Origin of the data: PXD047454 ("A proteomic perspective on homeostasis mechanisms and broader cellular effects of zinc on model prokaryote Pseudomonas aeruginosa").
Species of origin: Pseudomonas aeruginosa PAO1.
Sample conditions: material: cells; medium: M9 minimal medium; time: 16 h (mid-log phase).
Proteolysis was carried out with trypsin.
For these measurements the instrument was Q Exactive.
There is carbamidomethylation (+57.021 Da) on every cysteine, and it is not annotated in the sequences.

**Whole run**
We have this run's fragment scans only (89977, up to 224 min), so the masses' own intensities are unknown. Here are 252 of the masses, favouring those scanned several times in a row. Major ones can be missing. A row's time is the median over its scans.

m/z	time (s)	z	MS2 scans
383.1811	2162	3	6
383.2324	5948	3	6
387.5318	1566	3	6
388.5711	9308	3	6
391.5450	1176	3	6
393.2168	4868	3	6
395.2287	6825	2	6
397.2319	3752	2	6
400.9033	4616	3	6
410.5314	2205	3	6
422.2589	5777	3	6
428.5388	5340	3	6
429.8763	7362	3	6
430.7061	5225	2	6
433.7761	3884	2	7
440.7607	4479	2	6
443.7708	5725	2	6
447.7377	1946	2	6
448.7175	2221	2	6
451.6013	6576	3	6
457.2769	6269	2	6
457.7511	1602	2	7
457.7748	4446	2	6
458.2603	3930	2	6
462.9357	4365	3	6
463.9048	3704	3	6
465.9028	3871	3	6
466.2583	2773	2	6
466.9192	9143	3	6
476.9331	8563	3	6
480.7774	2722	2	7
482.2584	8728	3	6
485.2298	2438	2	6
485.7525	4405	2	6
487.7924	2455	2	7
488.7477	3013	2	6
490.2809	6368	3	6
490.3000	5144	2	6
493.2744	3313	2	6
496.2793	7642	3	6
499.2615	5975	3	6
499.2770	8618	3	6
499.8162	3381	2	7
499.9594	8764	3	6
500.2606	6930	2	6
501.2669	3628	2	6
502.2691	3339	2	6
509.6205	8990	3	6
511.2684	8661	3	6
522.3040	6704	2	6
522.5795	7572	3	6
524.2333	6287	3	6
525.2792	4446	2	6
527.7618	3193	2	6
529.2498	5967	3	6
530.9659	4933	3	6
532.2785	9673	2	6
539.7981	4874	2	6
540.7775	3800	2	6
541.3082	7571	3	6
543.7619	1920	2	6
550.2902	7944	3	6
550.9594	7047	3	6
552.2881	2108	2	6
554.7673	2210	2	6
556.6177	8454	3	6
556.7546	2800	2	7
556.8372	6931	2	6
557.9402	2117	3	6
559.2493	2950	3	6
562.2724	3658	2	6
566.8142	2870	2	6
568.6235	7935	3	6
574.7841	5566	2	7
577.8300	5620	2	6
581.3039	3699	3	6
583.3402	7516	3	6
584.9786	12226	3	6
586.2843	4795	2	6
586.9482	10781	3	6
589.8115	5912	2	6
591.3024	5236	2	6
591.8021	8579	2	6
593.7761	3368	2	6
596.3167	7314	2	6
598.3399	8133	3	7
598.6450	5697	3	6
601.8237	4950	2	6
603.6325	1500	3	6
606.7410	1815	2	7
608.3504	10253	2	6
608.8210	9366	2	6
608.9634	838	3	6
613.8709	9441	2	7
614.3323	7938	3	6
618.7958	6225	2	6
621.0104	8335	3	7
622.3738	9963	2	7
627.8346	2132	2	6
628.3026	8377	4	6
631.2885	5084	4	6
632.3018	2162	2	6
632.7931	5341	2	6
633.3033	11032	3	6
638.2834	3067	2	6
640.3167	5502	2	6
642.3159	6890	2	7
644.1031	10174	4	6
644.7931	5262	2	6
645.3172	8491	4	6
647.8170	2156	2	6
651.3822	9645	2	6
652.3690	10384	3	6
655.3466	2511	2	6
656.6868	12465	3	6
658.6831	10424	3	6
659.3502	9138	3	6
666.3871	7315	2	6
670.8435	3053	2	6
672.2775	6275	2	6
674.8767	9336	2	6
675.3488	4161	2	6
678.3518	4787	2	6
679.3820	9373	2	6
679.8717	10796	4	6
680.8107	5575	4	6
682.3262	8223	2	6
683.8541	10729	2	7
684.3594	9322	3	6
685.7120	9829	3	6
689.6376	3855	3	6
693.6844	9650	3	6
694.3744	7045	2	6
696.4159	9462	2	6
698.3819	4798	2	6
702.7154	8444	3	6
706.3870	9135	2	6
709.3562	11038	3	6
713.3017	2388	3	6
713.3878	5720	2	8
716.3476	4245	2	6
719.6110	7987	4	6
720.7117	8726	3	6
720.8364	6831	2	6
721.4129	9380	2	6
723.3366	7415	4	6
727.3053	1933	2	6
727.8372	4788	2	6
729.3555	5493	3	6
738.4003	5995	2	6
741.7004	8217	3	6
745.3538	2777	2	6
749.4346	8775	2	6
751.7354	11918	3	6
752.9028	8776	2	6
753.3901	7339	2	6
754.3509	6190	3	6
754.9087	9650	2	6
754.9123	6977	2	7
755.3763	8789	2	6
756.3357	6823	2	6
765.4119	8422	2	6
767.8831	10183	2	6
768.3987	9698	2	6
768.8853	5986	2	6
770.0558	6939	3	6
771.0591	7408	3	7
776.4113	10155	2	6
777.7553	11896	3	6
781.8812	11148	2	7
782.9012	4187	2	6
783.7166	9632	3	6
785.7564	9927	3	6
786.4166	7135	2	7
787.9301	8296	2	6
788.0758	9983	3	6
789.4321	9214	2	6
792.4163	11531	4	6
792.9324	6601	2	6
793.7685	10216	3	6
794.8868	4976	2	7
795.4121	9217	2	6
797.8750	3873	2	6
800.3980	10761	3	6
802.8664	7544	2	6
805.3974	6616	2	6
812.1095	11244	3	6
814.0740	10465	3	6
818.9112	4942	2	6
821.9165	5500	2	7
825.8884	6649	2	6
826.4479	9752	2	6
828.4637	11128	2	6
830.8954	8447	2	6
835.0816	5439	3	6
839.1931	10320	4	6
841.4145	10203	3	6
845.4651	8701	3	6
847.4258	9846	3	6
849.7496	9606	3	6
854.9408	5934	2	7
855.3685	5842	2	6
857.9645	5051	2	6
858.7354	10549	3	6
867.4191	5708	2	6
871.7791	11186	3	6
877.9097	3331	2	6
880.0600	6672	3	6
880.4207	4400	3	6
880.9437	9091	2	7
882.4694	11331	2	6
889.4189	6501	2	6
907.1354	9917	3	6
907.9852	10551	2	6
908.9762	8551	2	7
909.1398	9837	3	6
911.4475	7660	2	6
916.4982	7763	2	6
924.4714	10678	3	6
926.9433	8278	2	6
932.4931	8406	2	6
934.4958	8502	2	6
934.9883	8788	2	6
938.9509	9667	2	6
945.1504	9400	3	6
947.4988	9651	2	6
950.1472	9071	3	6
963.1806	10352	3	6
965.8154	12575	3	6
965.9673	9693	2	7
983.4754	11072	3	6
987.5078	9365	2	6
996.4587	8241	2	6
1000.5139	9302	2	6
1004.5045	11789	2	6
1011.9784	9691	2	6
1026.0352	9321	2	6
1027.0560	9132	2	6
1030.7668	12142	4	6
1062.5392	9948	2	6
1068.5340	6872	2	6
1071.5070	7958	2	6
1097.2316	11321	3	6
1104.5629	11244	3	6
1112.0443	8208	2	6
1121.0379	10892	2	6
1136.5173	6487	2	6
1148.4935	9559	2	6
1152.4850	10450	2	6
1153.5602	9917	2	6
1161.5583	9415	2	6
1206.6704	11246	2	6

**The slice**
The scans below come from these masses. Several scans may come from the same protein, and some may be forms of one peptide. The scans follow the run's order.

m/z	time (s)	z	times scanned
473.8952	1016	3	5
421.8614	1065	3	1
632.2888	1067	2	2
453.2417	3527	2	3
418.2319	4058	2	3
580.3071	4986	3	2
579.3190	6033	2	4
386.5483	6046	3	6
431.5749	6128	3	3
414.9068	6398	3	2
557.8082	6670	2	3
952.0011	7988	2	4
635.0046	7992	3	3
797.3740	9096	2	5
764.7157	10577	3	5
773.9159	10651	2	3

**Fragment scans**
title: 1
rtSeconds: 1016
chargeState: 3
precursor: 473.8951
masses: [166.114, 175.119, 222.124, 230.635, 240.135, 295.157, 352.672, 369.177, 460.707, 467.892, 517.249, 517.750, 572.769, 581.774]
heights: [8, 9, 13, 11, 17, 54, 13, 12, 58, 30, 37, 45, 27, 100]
Assigned peaks: 175.119 [y1 +R], 166.114 [y2^2+ +R], 230.635 [y3^2+ +E], 295.157 [y4^2+ +E], 352.672 [y5^2+ +D], 460.707 [y7^2+ +SE], 517.249 [y8^2+ +I], 581.774 [y9^2+ +E], 222.124 [y3-NH3^2+], 572.769 [y9-H2O^2+], 240.135 [b2-H2O], 369.177 [b3-H2O], 467.892 [prec-H2O^3+], 517.750 [y8^2+ M+1]
Best hit: EKEISEDEERR [almost certain]
Protein: Ribosome-recycling factor (frr, O82853)

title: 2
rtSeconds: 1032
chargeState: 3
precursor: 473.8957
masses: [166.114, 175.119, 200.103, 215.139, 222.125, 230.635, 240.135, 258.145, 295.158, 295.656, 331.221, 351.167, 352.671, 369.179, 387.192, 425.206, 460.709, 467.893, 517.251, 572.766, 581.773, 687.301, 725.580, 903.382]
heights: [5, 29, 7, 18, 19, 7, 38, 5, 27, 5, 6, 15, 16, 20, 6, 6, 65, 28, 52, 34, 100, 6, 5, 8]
The same precursor as scan 1 and at about the same time. The peaks in common include that scan's y1, y2^2+, y3^2+, y4^2+, y5^2+, y7^2+, y8^2+ and y9^2+.
Assigned peaks: 175.119 [y1 +R], 331.221 [y2 +R], 166.114 [y2^2+], 230.635 [y3^2+ +E], 295.158 [y4^2+ +E], 352.671 [y5^2+ +D], 460.709 [y7^2+ +SE], 517.251 [y8^2+ +I], 581.773 [y9^2+ +E], 258.145 [b2 +EK], 387.192 [b3 +E], 222.125 [y3-NH3^2+], 903.382 [y7-NH3], 572.766 [y9-H2O^2+], 240.135 [b2-H2O], 369.179 [b3-H2O], 467.893 [prec-H2O^3+]
Best hit: EKEISEDEERR [almost certain]
Protein: Ribosome-recycling factor (frr, O82853)

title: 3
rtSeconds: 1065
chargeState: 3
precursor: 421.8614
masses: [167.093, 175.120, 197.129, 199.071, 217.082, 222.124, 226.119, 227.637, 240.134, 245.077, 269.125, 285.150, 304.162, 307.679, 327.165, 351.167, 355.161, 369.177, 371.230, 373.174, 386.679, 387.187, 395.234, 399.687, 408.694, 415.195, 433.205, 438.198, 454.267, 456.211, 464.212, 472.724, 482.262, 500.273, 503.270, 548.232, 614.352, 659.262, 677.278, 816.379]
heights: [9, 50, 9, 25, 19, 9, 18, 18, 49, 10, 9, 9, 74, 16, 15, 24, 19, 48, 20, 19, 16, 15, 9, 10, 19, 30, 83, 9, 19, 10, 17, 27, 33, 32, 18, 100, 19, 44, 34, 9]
Assigned peaks: 175.120 [y1 +R], 304.162 [y2 +E], 433.205 [y3 +E], 548.232 [y4 +D], 677.278 [y5 +E], 387.187 [b3 +EKE], 500.273 [b4 +I], 415.195 [y3-H2O], 659.262 [y5-H2O], 240.134 [b2-H2O], 369.177 [b3-H2O], 482.262 [b4-H2O], 285.150 [b5-H2O^2+], 199.071 [internal-SE-H2O], 217.082 [internal-SE], 245.077 [internal-ED], 371.230 [internal-KEI]
Best hit: EKEISEDEER [almost certain]
Protein: Ribosome-recycling factor (frr, O82853)

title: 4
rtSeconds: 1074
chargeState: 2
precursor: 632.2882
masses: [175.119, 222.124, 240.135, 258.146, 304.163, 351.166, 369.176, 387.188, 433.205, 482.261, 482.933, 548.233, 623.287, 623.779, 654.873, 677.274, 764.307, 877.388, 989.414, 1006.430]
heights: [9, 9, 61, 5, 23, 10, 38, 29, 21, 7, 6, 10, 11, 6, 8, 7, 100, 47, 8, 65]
The same neutral mass as scan 3, at another charge and at about the same time. The peaks in common include that scan's b3, y1, y2, y3, y4 and y5.
Assigned peaks: 175.119 [y1 +R], 304.163 [y2 +E], 433.205 [y3 +E], 548.233 [y4 +D], 677.274 [y5 +E], 764.307 [y6 +S], 877.388 [y7 +I], 1006.430 [y8 +E], 258.146 [b2 +EK], 387.188 [b3 +E], 989.414 [y8-NH3], 240.135 [b2-H2O], 369.176 [b3-H2O], 482.261 [b4-H2O], 623.287 [prec-H2O^2+], 623.779 [prec-NH3^2+]
Best hit: EKEISEDEER [almost certain]
Protein: Ribosome-recycling factor (frr, O82853)

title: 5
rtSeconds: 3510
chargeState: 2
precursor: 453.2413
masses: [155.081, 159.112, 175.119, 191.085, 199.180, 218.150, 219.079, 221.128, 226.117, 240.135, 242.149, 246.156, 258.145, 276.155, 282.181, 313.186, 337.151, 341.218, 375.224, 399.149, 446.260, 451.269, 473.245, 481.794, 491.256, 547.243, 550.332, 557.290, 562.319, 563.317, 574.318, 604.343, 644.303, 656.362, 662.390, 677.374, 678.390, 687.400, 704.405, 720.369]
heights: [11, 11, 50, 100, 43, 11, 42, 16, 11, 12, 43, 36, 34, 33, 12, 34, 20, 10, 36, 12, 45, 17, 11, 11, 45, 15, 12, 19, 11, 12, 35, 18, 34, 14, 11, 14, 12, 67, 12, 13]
Assigned peaks: 276.155 [y2 +EK], 375.224 [y3 +V], 446.260 [y4 +A], 574.318 [y5 +Q], 687.400 [y6 +I], 219.079 [b2 +SM], 258.145 [y2-H2O], 557.290 [y5-NH3], 191.085 [a2], 242.149 [internal-IQ], 313.186 [internal-IQA]
Best hit: SMIQAVEK [almost certain]
Protein: Ribosome-recycling factor (frr, O82853)

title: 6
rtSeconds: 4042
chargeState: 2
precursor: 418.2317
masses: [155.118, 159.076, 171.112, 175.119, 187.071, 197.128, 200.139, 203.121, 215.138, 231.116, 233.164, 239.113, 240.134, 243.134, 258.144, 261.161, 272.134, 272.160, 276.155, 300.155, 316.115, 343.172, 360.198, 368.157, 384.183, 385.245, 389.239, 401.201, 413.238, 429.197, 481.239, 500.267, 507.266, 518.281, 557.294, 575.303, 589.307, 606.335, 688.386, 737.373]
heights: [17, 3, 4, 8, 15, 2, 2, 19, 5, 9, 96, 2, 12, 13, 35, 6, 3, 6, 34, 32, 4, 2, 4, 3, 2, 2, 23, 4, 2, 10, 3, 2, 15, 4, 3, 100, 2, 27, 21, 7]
Assigned peaks: 276.155 [y2 +EK], 389.239 [y3 +I], 518.281 [y4 +E], 575.303 [y5 +G], 688.386 [y6 +I], 261.161 [b2 +FI], 258.144 [y2-H2O], 500.267 [y4-H2O], 557.294 [y5-H2O], 233.164 [a2], 159.076 [internal-GE-CO], 171.112 [internal-IG], 187.071 [internal-GE], 215.138 [internal-EI-CO], 243.134 [internal-EI], 300.155 [internal-IGE], 413.238 [internal-IGEI], 429.197 [internal-GEIE]
Best hit: FIGEIEK [almost certain]
Protein: Ribosome-recycling factor (frr, O82853)
Another precursor seems to contribute: VMVFANR, 2+, precursor 418.73. Ions: 175.119 [y1], 231.116 [b2], 360.198 [y3], 507.266 [y4], 606.335 [y5], 737.373 [y6]

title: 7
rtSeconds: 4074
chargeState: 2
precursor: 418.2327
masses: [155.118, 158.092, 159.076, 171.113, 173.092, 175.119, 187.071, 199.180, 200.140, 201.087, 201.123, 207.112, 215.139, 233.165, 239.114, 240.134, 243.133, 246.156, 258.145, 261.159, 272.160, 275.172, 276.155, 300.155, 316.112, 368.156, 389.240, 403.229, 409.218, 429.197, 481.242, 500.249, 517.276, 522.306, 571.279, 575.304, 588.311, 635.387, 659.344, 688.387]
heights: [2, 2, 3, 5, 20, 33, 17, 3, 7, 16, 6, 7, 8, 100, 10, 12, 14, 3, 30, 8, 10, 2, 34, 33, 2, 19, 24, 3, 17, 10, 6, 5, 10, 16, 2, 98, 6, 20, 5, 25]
Same precursor as scan 6. The peaks in common include scan 6's b2, y2, y3, y5 and y6.
Assigned peaks: 276.155 [y2 +EK], 389.240 [y3 +I], 575.304 [y5 +GE], 688.387 [y6 +I], 261.159 [b2 +FI], 258.145 [y2-H2O], 233.165 [a2], 159.076 [internal-GE-CO], 171.113 [internal-IG], 187.071 [internal-GE], 215.139 [internal-EI-CO], 243.133 [internal-EI], 300.155 [internal-IGE], 429.197 [internal-GEIE]
Best hit: FIGEIEK [highly likely]
Protein: Ribosome-recycling factor (frr, O82853)

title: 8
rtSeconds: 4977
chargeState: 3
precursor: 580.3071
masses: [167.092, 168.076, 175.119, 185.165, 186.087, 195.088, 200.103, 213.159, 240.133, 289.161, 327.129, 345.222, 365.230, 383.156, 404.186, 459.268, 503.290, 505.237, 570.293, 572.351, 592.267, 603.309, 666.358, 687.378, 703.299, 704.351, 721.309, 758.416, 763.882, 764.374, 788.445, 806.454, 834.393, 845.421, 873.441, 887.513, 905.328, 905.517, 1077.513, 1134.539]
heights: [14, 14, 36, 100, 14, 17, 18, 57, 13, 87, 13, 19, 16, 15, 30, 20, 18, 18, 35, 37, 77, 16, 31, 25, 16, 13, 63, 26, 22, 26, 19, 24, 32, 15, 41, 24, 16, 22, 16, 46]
Assigned peaks: 175.119 [y1 +R], 289.161 [y3 +GG], 404.186 [y4 +D], 505.237 [y5 +T], 592.267 [y6 +S], 721.309 [y7 +E], 834.393 [y8 +L], 1077.513 [y11 +GSV], 1134.539 [y12 +G], 763.882 [y16^2+], 213.159 [b2 +IV], 806.454 [b9], 905.517 [b10 +V], 703.299 [y7-H2O], 788.445 [b9-H2O], 887.513 [b10-H2O], 185.165 [a2], 167.092 [internal-GH-CO], 195.088 [internal-GH]
Best hit: IVVVGHGGSVLESTDGGR [almost certain]
Protein: Photosynthesis system II assembly factor Ycf48/Hcf136-like domain-containing protein (PA3080, Q9HZC8)
Another precursor seems to contribute: QGVDADINGLR, 2+, precursor 579.30. Ions: 186.087 [b2], 345.222 [y3], 459.268 [y4], 572.351 [y5], 687.378 [y6], 758.416 [y7], 873.441 [y8]

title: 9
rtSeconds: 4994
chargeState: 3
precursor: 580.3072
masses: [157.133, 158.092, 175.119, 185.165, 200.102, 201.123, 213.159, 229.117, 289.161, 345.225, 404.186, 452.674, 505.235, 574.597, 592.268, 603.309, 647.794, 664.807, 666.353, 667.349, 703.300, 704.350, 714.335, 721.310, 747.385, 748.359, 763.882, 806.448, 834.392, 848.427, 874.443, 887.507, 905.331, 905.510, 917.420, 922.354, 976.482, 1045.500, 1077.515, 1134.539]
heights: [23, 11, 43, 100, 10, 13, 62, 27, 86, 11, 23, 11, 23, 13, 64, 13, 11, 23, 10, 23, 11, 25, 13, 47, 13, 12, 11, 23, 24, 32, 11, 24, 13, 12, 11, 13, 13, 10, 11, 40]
Same precursor as scan 8 and at about the same time. Shared peaks include scan 8's y4, y5, y6, y7, y8, y11, y12 and y16^2+.
Assigned peaks: 175.119 [y1 +R], 289.161 [y3 +GG], 404.186 [y4 +D], 505.235 [y5 +T], 592.268 [y6 +S], 721.310 [y7 +E], 834.392 [y8 +L], 1077.515 [y11 +GSV], 1134.539 [y12 +G], 664.807 [y14^2+ +GH], 714.335 [y15^2+ +V], 763.882 [y16^2+ +V], 213.159 [b2 +IV], 806.448 [b9], 905.510 [b10 +V], 158.092 [y1-NH3], 703.300 [y7-H2O], 887.507 [b10-H2O], 185.165 [a2]
Best hit: IVVVGHGGSVLESTDGGR [almost certain]
Protein: Photosynthesis system II assembly factor Ycf48/Hcf136-like domain-containing protein (PA3080, Q9HZC8)

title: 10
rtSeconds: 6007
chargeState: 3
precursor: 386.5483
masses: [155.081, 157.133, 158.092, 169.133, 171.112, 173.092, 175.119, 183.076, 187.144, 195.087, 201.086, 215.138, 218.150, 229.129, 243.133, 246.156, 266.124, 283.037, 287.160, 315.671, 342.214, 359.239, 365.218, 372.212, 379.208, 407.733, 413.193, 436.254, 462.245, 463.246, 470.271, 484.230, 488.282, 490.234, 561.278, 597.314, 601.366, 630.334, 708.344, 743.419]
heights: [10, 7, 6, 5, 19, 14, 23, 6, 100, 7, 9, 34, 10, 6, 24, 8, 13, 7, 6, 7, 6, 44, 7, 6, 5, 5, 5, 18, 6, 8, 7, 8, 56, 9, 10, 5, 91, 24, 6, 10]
Assigned peaks: 218.150 [y2 +AK], 365.218 [y3 +F], 436.254 [y4 +A], 287.160 [y5^2+ +H], 630.334 [y6 +G], 315.671 [y6^2+], 743.419 [y7 +L], 372.212 [y7^2+], 407.733 [y8^2+ +A], 215.138 [b2 +TL], 463.246 [y9-H2O^2+], 187.144 [a2], 266.124 [internal-GHA], 379.208 [internal-ALGH], 413.193 [internal-GHAF]
Best hit: TLEALGHAFAK [almost certain]
Protein: Ribosome-recycling factor (frr, O82853)

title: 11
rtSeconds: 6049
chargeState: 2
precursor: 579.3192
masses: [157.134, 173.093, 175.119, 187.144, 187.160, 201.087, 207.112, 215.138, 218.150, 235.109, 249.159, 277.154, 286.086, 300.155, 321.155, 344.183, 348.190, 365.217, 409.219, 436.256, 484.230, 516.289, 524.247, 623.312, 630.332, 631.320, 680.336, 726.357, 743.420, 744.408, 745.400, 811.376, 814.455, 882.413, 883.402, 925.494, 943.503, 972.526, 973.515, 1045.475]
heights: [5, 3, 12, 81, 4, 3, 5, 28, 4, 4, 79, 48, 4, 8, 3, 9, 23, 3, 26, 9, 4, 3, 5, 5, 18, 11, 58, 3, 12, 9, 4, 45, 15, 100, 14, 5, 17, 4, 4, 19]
The same neutral mass as scan 10, at another charge. Shared peaks include that scan's b2, y2, y3, y4, y6 and y7.
Assigned peaks: 218.150 [y2 +AK], 365.217 [y3 +F], 436.256 [y4 +A], 630.332 [y6 +GH], 743.420 [y7 +L], 814.455 [y8 +A], 943.503 [y9 +E], 215.138 [b2 +TL], 344.183 [b3 +E], 348.190 [y3-NH3], 925.494 [y9-H2O], 187.144 [a2]
Best hit: TLEALGHAFAK [almost certain]
Protein: Ribosome-recycling factor (frr, O82853)
Another precursor seems to contribute: LYAMGVDAYR, 2+, precursor 579.78. Ions: 175.119 [y1], 277.154 [b2], 409.219 [y3], 524.247 [y4], 623.312 [y5], 680.336 [y6], 811.376 [y7], 882.413 [y8], 1045.475 [y9]

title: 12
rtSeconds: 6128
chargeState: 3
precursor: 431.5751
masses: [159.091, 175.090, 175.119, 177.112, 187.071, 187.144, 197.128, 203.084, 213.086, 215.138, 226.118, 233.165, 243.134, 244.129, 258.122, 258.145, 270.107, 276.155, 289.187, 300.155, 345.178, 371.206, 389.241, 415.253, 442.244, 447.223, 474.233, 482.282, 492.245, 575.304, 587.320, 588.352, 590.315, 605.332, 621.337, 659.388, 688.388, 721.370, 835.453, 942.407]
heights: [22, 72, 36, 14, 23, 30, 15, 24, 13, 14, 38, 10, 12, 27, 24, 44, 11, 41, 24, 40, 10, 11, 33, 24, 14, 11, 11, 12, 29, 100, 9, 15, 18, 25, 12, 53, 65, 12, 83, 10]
Relative to scan 7, this peptide measures about 457.25 Da heavier. Recurring here: that scan's y2, y3, y5 and y6.
Assigned peaks: 276.155 [y2 +EK], 389.241 [y3 +I], 575.304 [y5 +GE], 688.388 [y6 +I], 835.453 [y7 +F], 482.282 [y8^2+ +K], 590.315 [y10^2+ +TD], 215.138 [b2 +LT], 605.332 [b5 +DKF], 258.145 [y2-H2O], 197.128 [b2-H2O], 587.320 [b5-H2O], 187.144 [a2], 187.071 [internal-GE], 243.134 [internal-EI], 244.129 [internal-DK], 300.155 [internal-IGE], 345.178 [internal-TDK], 447.223 [internal-FIGE], 492.245 [internal-TDKF]
Best hit: LTDKFIGEIEK [almost certain]
Protein: Ribosome-recycling factor (frr, O82853)

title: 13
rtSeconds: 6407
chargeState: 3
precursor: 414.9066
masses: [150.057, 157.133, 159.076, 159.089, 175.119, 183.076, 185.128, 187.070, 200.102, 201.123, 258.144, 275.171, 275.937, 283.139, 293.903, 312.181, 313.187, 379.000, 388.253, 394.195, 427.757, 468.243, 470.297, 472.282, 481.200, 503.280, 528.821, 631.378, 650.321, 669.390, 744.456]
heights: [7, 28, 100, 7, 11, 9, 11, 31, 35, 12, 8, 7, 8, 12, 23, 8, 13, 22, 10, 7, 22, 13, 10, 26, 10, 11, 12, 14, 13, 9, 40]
Assigned peaks: 275.171 [y2 +QK], 388.253 [y3 +L], 503.280 [y4 +D], 631.378 [y5 +K], 744.456 [y6 +L], 472.282 [y8^2+ +AQ], 528.821 [y9^2+ +L], 187.070 [b2 +DA], 258.144 [y2-NH3], 427.757 [y7-H2O^2+], 159.076 [a2], 157.133 [internal-AL-CO], 185.128 [internal-AL], 200.102 [internal-AQ], 313.187 [internal-LAQ], 470.297 [internal-LKDL]
Best hit: DALAQLKDLQK [almost certain]
Protein: Ribosome-recycling factor (frr, O82853)

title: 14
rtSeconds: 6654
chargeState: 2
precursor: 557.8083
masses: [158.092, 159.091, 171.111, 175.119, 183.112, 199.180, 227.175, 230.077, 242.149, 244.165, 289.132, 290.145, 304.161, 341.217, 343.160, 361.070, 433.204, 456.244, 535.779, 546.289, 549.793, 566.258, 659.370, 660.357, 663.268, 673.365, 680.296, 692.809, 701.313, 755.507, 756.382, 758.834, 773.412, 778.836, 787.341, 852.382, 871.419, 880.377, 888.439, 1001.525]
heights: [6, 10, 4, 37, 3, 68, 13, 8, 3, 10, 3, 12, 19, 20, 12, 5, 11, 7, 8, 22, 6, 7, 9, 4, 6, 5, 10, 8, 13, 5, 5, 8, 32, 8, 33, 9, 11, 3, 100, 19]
Assigned peaks: 175.119 [y1 +R], 304.161 [y2 +E], 433.204 [y3 +E], 546.289 [y4 +L], 659.370 [y5 +L], 773.412 [y6 +N], 888.439 [y7 +D], 1001.525 [y8 +I], 227.175 [b2 +II], 456.244 [b4 +DN], 158.092 [y1-NH3], 756.382 [y6-NH3], 871.419 [y7-NH3], 199.180 [a2], 230.077 [internal-DN], 341.217 [internal-NLL], 343.160 [internal-IDN]
Best hit: IIDNLLEER [almost certain]
Protein: Leucyl-tRNA synthetase (PA3496, Q9HYB3)

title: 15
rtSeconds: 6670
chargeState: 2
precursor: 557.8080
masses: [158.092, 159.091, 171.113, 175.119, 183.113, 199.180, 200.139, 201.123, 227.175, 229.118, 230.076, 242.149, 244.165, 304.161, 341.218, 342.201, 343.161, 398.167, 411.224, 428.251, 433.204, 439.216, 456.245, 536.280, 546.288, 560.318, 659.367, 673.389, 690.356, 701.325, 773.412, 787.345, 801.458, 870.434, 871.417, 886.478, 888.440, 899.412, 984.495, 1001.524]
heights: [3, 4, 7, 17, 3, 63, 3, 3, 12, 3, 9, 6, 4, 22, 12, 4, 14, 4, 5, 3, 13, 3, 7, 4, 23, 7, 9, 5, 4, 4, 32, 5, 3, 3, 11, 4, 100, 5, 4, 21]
The same precursor as scan 14 and at about the same time. The peaks in common include that scan's y1, y2, y3, y4, y5, y6, y7 and y8.
Assigned peaks: 175.119 [y1 +R], 304.161 [y2 +E], 433.204 [y3 +E], 546.288 [y4 +L], 659.367 [y5 +L], 773.412 [y6 +N], 888.440 [y7 +D], 1001.524 [y8 +I], 227.175 [b2 +II], 342.201 [b3 +D], 456.245 [b4 +N], 158.092 [y1-NH3], 870.434 [y7-H2O], 871.417 [y7-NH3], 984.495 [y8-NH3], 439.216 [b4-NH3], 199.180 [a2], 428.251 [a4], 201.123 [internal-ID-CO], 229.118 [internal-ID], 230.076 [internal-DN], 341.218 [internal-NLL], 343.161 [internal-IDN]
Best hit: IIDNLLEER [almost certain]
Protein: Leucyl-tRNA synthetase (PA3496, Q9HYB3)

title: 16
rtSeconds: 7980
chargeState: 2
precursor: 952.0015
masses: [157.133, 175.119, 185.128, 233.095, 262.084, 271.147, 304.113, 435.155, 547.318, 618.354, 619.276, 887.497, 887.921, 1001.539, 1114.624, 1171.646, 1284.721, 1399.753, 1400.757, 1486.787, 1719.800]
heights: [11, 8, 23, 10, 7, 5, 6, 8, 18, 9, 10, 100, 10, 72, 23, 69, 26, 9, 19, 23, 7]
Assigned peaks: 175.119 [y1 +R], 547.318 [y5], 618.354 [y6 +A], 887.497 [y9 +PAT], 1001.539 [y10 +N], 1114.624 [y11 +L], 1171.646 [y12 +G], 1284.721 [y13 +L], 1399.753 [y14 +D], 1486.787 [y15 +S], 185.128 [b2 +AI], 619.276 [b6], 157.133 [a2], 233.095 [internal-MT], 304.113 [internal-TSD], 435.155 [internal-MTSD]
Best hit: AIMTSDLGLNPATAGTTIR [almost certain]
Protein: Ribosome-recycling factor (frr, O82853)

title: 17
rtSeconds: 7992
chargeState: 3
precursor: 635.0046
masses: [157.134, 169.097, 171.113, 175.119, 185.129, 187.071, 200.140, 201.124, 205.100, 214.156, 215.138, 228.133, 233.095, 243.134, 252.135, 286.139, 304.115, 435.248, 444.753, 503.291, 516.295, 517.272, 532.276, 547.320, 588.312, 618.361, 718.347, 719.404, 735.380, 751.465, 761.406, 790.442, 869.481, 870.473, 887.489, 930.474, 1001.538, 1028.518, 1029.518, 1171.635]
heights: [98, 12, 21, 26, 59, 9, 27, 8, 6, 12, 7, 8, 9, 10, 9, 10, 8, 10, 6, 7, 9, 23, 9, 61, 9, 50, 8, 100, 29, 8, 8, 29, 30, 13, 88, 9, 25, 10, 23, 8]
The same neutral mass as scan 16, at another charge and at about the same time. Shared peaks include that scan's b2, y1, y5, y6, y9, y10 and y12.
Assigned peaks: 175.119 [y1 +R], 547.320 [y5], 618.361 [y6 +A], 719.404 [y7 +T], 790.442 [y8 +A], 887.489 [y9 +P], 1001.538 [y10 +N], 1171.635 [y12 +GL], 185.129 [b2 +AI], 869.481 [y9-H2O], 870.473 [y9-NH3], 435.248 [y9-H2O^2+], 735.380 [y15-NH3^2+], 157.134 [a2], 169.097 [internal-PA], 171.113 [internal-LG], 200.140 [internal-LN-CO], 205.100 [internal-MT-CO], 215.138 [internal-TI], 228.133 [internal-LN], 233.095 [internal-MT], 286.139 [internal-DLG], 304.115 [internal-TSD]
Best hit: AIMTSDLGLNPATAGTTIR [almost certain]
Protein: Ribosome-recycling factor (frr, O82853)

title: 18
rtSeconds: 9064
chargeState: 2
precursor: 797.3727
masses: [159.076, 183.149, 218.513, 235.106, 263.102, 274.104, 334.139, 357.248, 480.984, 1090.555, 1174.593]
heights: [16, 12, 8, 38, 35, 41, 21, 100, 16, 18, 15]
Assigned peaks: 357.248 [y3 +PLK], 159.076 [b2 +SA], 274.104 [b3 +D], 235.106 [internal-DF-CO], 263.102 [internal-DF], 334.139 [internal-ADF]
Best hit: SADFGDSWEEIPLK [about even]
Protein: Photosynthesis system II assembly factor Ycf48/Hcf136-like domain-containing protein (PA3080, Q9HZC8), if the peptide is right

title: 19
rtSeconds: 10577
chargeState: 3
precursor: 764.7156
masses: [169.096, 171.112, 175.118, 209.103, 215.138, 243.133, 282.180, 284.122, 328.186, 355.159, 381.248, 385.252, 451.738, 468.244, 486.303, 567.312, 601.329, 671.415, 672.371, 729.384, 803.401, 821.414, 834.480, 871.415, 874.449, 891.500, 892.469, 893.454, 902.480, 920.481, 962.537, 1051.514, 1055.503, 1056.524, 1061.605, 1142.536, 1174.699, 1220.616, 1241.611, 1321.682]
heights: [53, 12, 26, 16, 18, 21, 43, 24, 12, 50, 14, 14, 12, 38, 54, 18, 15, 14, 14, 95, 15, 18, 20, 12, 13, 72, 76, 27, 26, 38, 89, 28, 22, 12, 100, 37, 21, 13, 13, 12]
Assigned peaks: 175.118 [y1 +R], 385.252 [y3 +PL], 486.303 [y4 +T], 601.329 [y5 +D], 672.371 [y6 +A], 729.384 [y7 +G], 1055.503 [y9 +YY], 1142.536 [y10 +S], 1241.611 [y11 +V], 209.103 [b2 +AH], 821.414 [b8], 920.481 [b9 +V], 1051.514 [b10 +M], 874.449 [y8-H2O], 803.401 [b8-H2O], 902.480 [b9-H2O], 451.738 [b9-H2O^2+]
Best hit: AHPSILDSVMVSYYGADTPLR [almost certain]
Protein: Ribosome-recycling factor (frr, O82853)

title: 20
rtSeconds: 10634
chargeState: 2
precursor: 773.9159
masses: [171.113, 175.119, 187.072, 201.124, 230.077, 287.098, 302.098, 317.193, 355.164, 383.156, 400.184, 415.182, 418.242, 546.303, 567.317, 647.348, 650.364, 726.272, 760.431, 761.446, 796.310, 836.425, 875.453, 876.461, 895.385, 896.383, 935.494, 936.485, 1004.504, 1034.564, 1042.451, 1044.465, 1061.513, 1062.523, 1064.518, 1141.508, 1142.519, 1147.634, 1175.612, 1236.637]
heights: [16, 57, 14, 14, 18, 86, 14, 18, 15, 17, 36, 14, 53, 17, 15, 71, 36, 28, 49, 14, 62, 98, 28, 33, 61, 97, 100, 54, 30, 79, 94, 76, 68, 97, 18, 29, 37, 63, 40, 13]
Assigned peaks: 175.119 [y1 +R], 650.364 [y6], 836.425 [y8 +GE], 935.494 [y9 +V], 1034.564 [y10 +V], 230.077 [b2 +DN], 287.098 [b3 +G], 400.184 [b4 +L], 418.242 [y3-NH3], 383.156 [b4-NH3]
Best hit: DNGLLVVGEAGSLFR [almost certain]
Protein: Photosynthesis system II assembly factor Ycf48/Hcf136-like domain-containing protein (PA3080, Q9HZC8)
Another precursor seems to contribute: DIEDHDAVFVLGEDLTQTAAR, 3+, precursor 772.38. Ions: 317.193 [y3], 546.303 [y5], 647.348 [y6], 760.431 [y7], 796.310 [b7], 875.453 [y8], 895.385 [b8], 1004.504 [y9], 1042.451 [b9], 1141.508 [b10]

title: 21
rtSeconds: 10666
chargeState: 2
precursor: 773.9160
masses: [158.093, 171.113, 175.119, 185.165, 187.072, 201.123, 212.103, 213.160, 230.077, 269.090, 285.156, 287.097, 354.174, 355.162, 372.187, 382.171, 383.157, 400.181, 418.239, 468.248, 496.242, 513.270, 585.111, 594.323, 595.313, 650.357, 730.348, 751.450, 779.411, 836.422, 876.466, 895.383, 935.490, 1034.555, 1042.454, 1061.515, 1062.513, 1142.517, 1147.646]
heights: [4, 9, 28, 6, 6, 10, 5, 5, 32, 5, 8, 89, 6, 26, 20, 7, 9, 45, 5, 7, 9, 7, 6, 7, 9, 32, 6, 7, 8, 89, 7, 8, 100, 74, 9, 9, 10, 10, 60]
The same precursor as scan 20. The peaks in common include that scan's b2, b3, b4, y1, y6, y8, y9 and y10.
Assigned peaks: 175.119 [y1 +R], 650.357 [y6], 779.411 [y7 +E], 836.422 [y8 +G], 935.490 [y9 +V], 468.248 [y9^2+], 1034.555 [y10 +V], 1147.646 [y11 +L], 230.077 [b2 +DN], 287.097 [b3 +G], 400.181 [b4 +L], 513.270 [b5 +L], 158.093 [y1-NH3], 418.239 [y3-NH3], 269.090 [b3-H2O], 382.171 [b4-H2O], 383.157 [b4-NH3], 496.242 [b5-NH3], 594.323 [b6-H2O], 595.313 [b6-NH3], 372.187 [a4], 171.113 [internal-GL], 185.165 [internal-LV-CO], 187.072 [internal-GE], 201.123 [internal-SL], 213.160 [internal-LV], 285.156 [internal-NGL]
Best hit: DNGLLVVGEAGSLFR [almost certain]
Protein: Photosynthesis system II assembly factor Ycf48/Hcf136-like domain-containing protein (PA3080, Q9HZC8)

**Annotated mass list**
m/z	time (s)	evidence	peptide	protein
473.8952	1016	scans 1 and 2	EKEISEDEERR	frr
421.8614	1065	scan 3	EKEISEDEER	frr
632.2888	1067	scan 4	EKEISEDEER	frr
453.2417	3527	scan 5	SMIQAVEK	frr
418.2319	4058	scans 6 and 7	FIGEIEK	frr
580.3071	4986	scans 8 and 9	IVVVGHGGSVLESTDGGR	Photosynthesis system II assembly factor Ycf48/Hcf136-like domain-containing protein (Q9HZC8)
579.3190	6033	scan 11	TLEALGHAFAK	frr
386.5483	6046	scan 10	TLEALGHAFAK	frr
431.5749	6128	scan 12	LTDKFIGEIEK	frr
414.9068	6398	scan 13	DALAQLKDLQK	frr
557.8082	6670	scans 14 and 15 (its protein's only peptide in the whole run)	IIDNLLEER	Leucyl-tRNA synthetase (Q9HYB3) (rests on one peptide)
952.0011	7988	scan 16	AIMTSDLGLNPATAGTTIR	frr
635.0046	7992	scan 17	AIMTSDLGLNPATAGTTIR	frr
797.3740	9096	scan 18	SADFGDSWEEIPLK (uncertain)	Photosynthesis system II assembly factor Ycf48/Hcf136-like domain-containing protein (Q9HZC8), if the peptide is right
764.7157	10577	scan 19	AHPSILDSVMVSYYGADTPLR	frr
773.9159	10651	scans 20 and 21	DNGLLVVGEAGSLFR	Photosynthesis system II assembly factor Ycf48/Hcf136-like domain-containing protein (Q9HZC8)

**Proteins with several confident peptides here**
- Scans 1, 2, 3, 4, 5, 6, 7, 10, 11, 12, 13, 16, 17 and 19: 9 peptides of Ribosome-recycling factor (frr, O82853). These scans cover residues 16-26, 32-52, 73-99, 134-155 and 163-173 of its 185 residues.
- Scans 8, 9, 20 and 21: 2 peptides of Photosynthesis system II assembly factor Ycf48/Hcf136-like domain-containing protein (PA3080, Q9HZC8). These scans cover residues 211-225 and 302-319 of its 365 residues. Scan 18 may belong here too.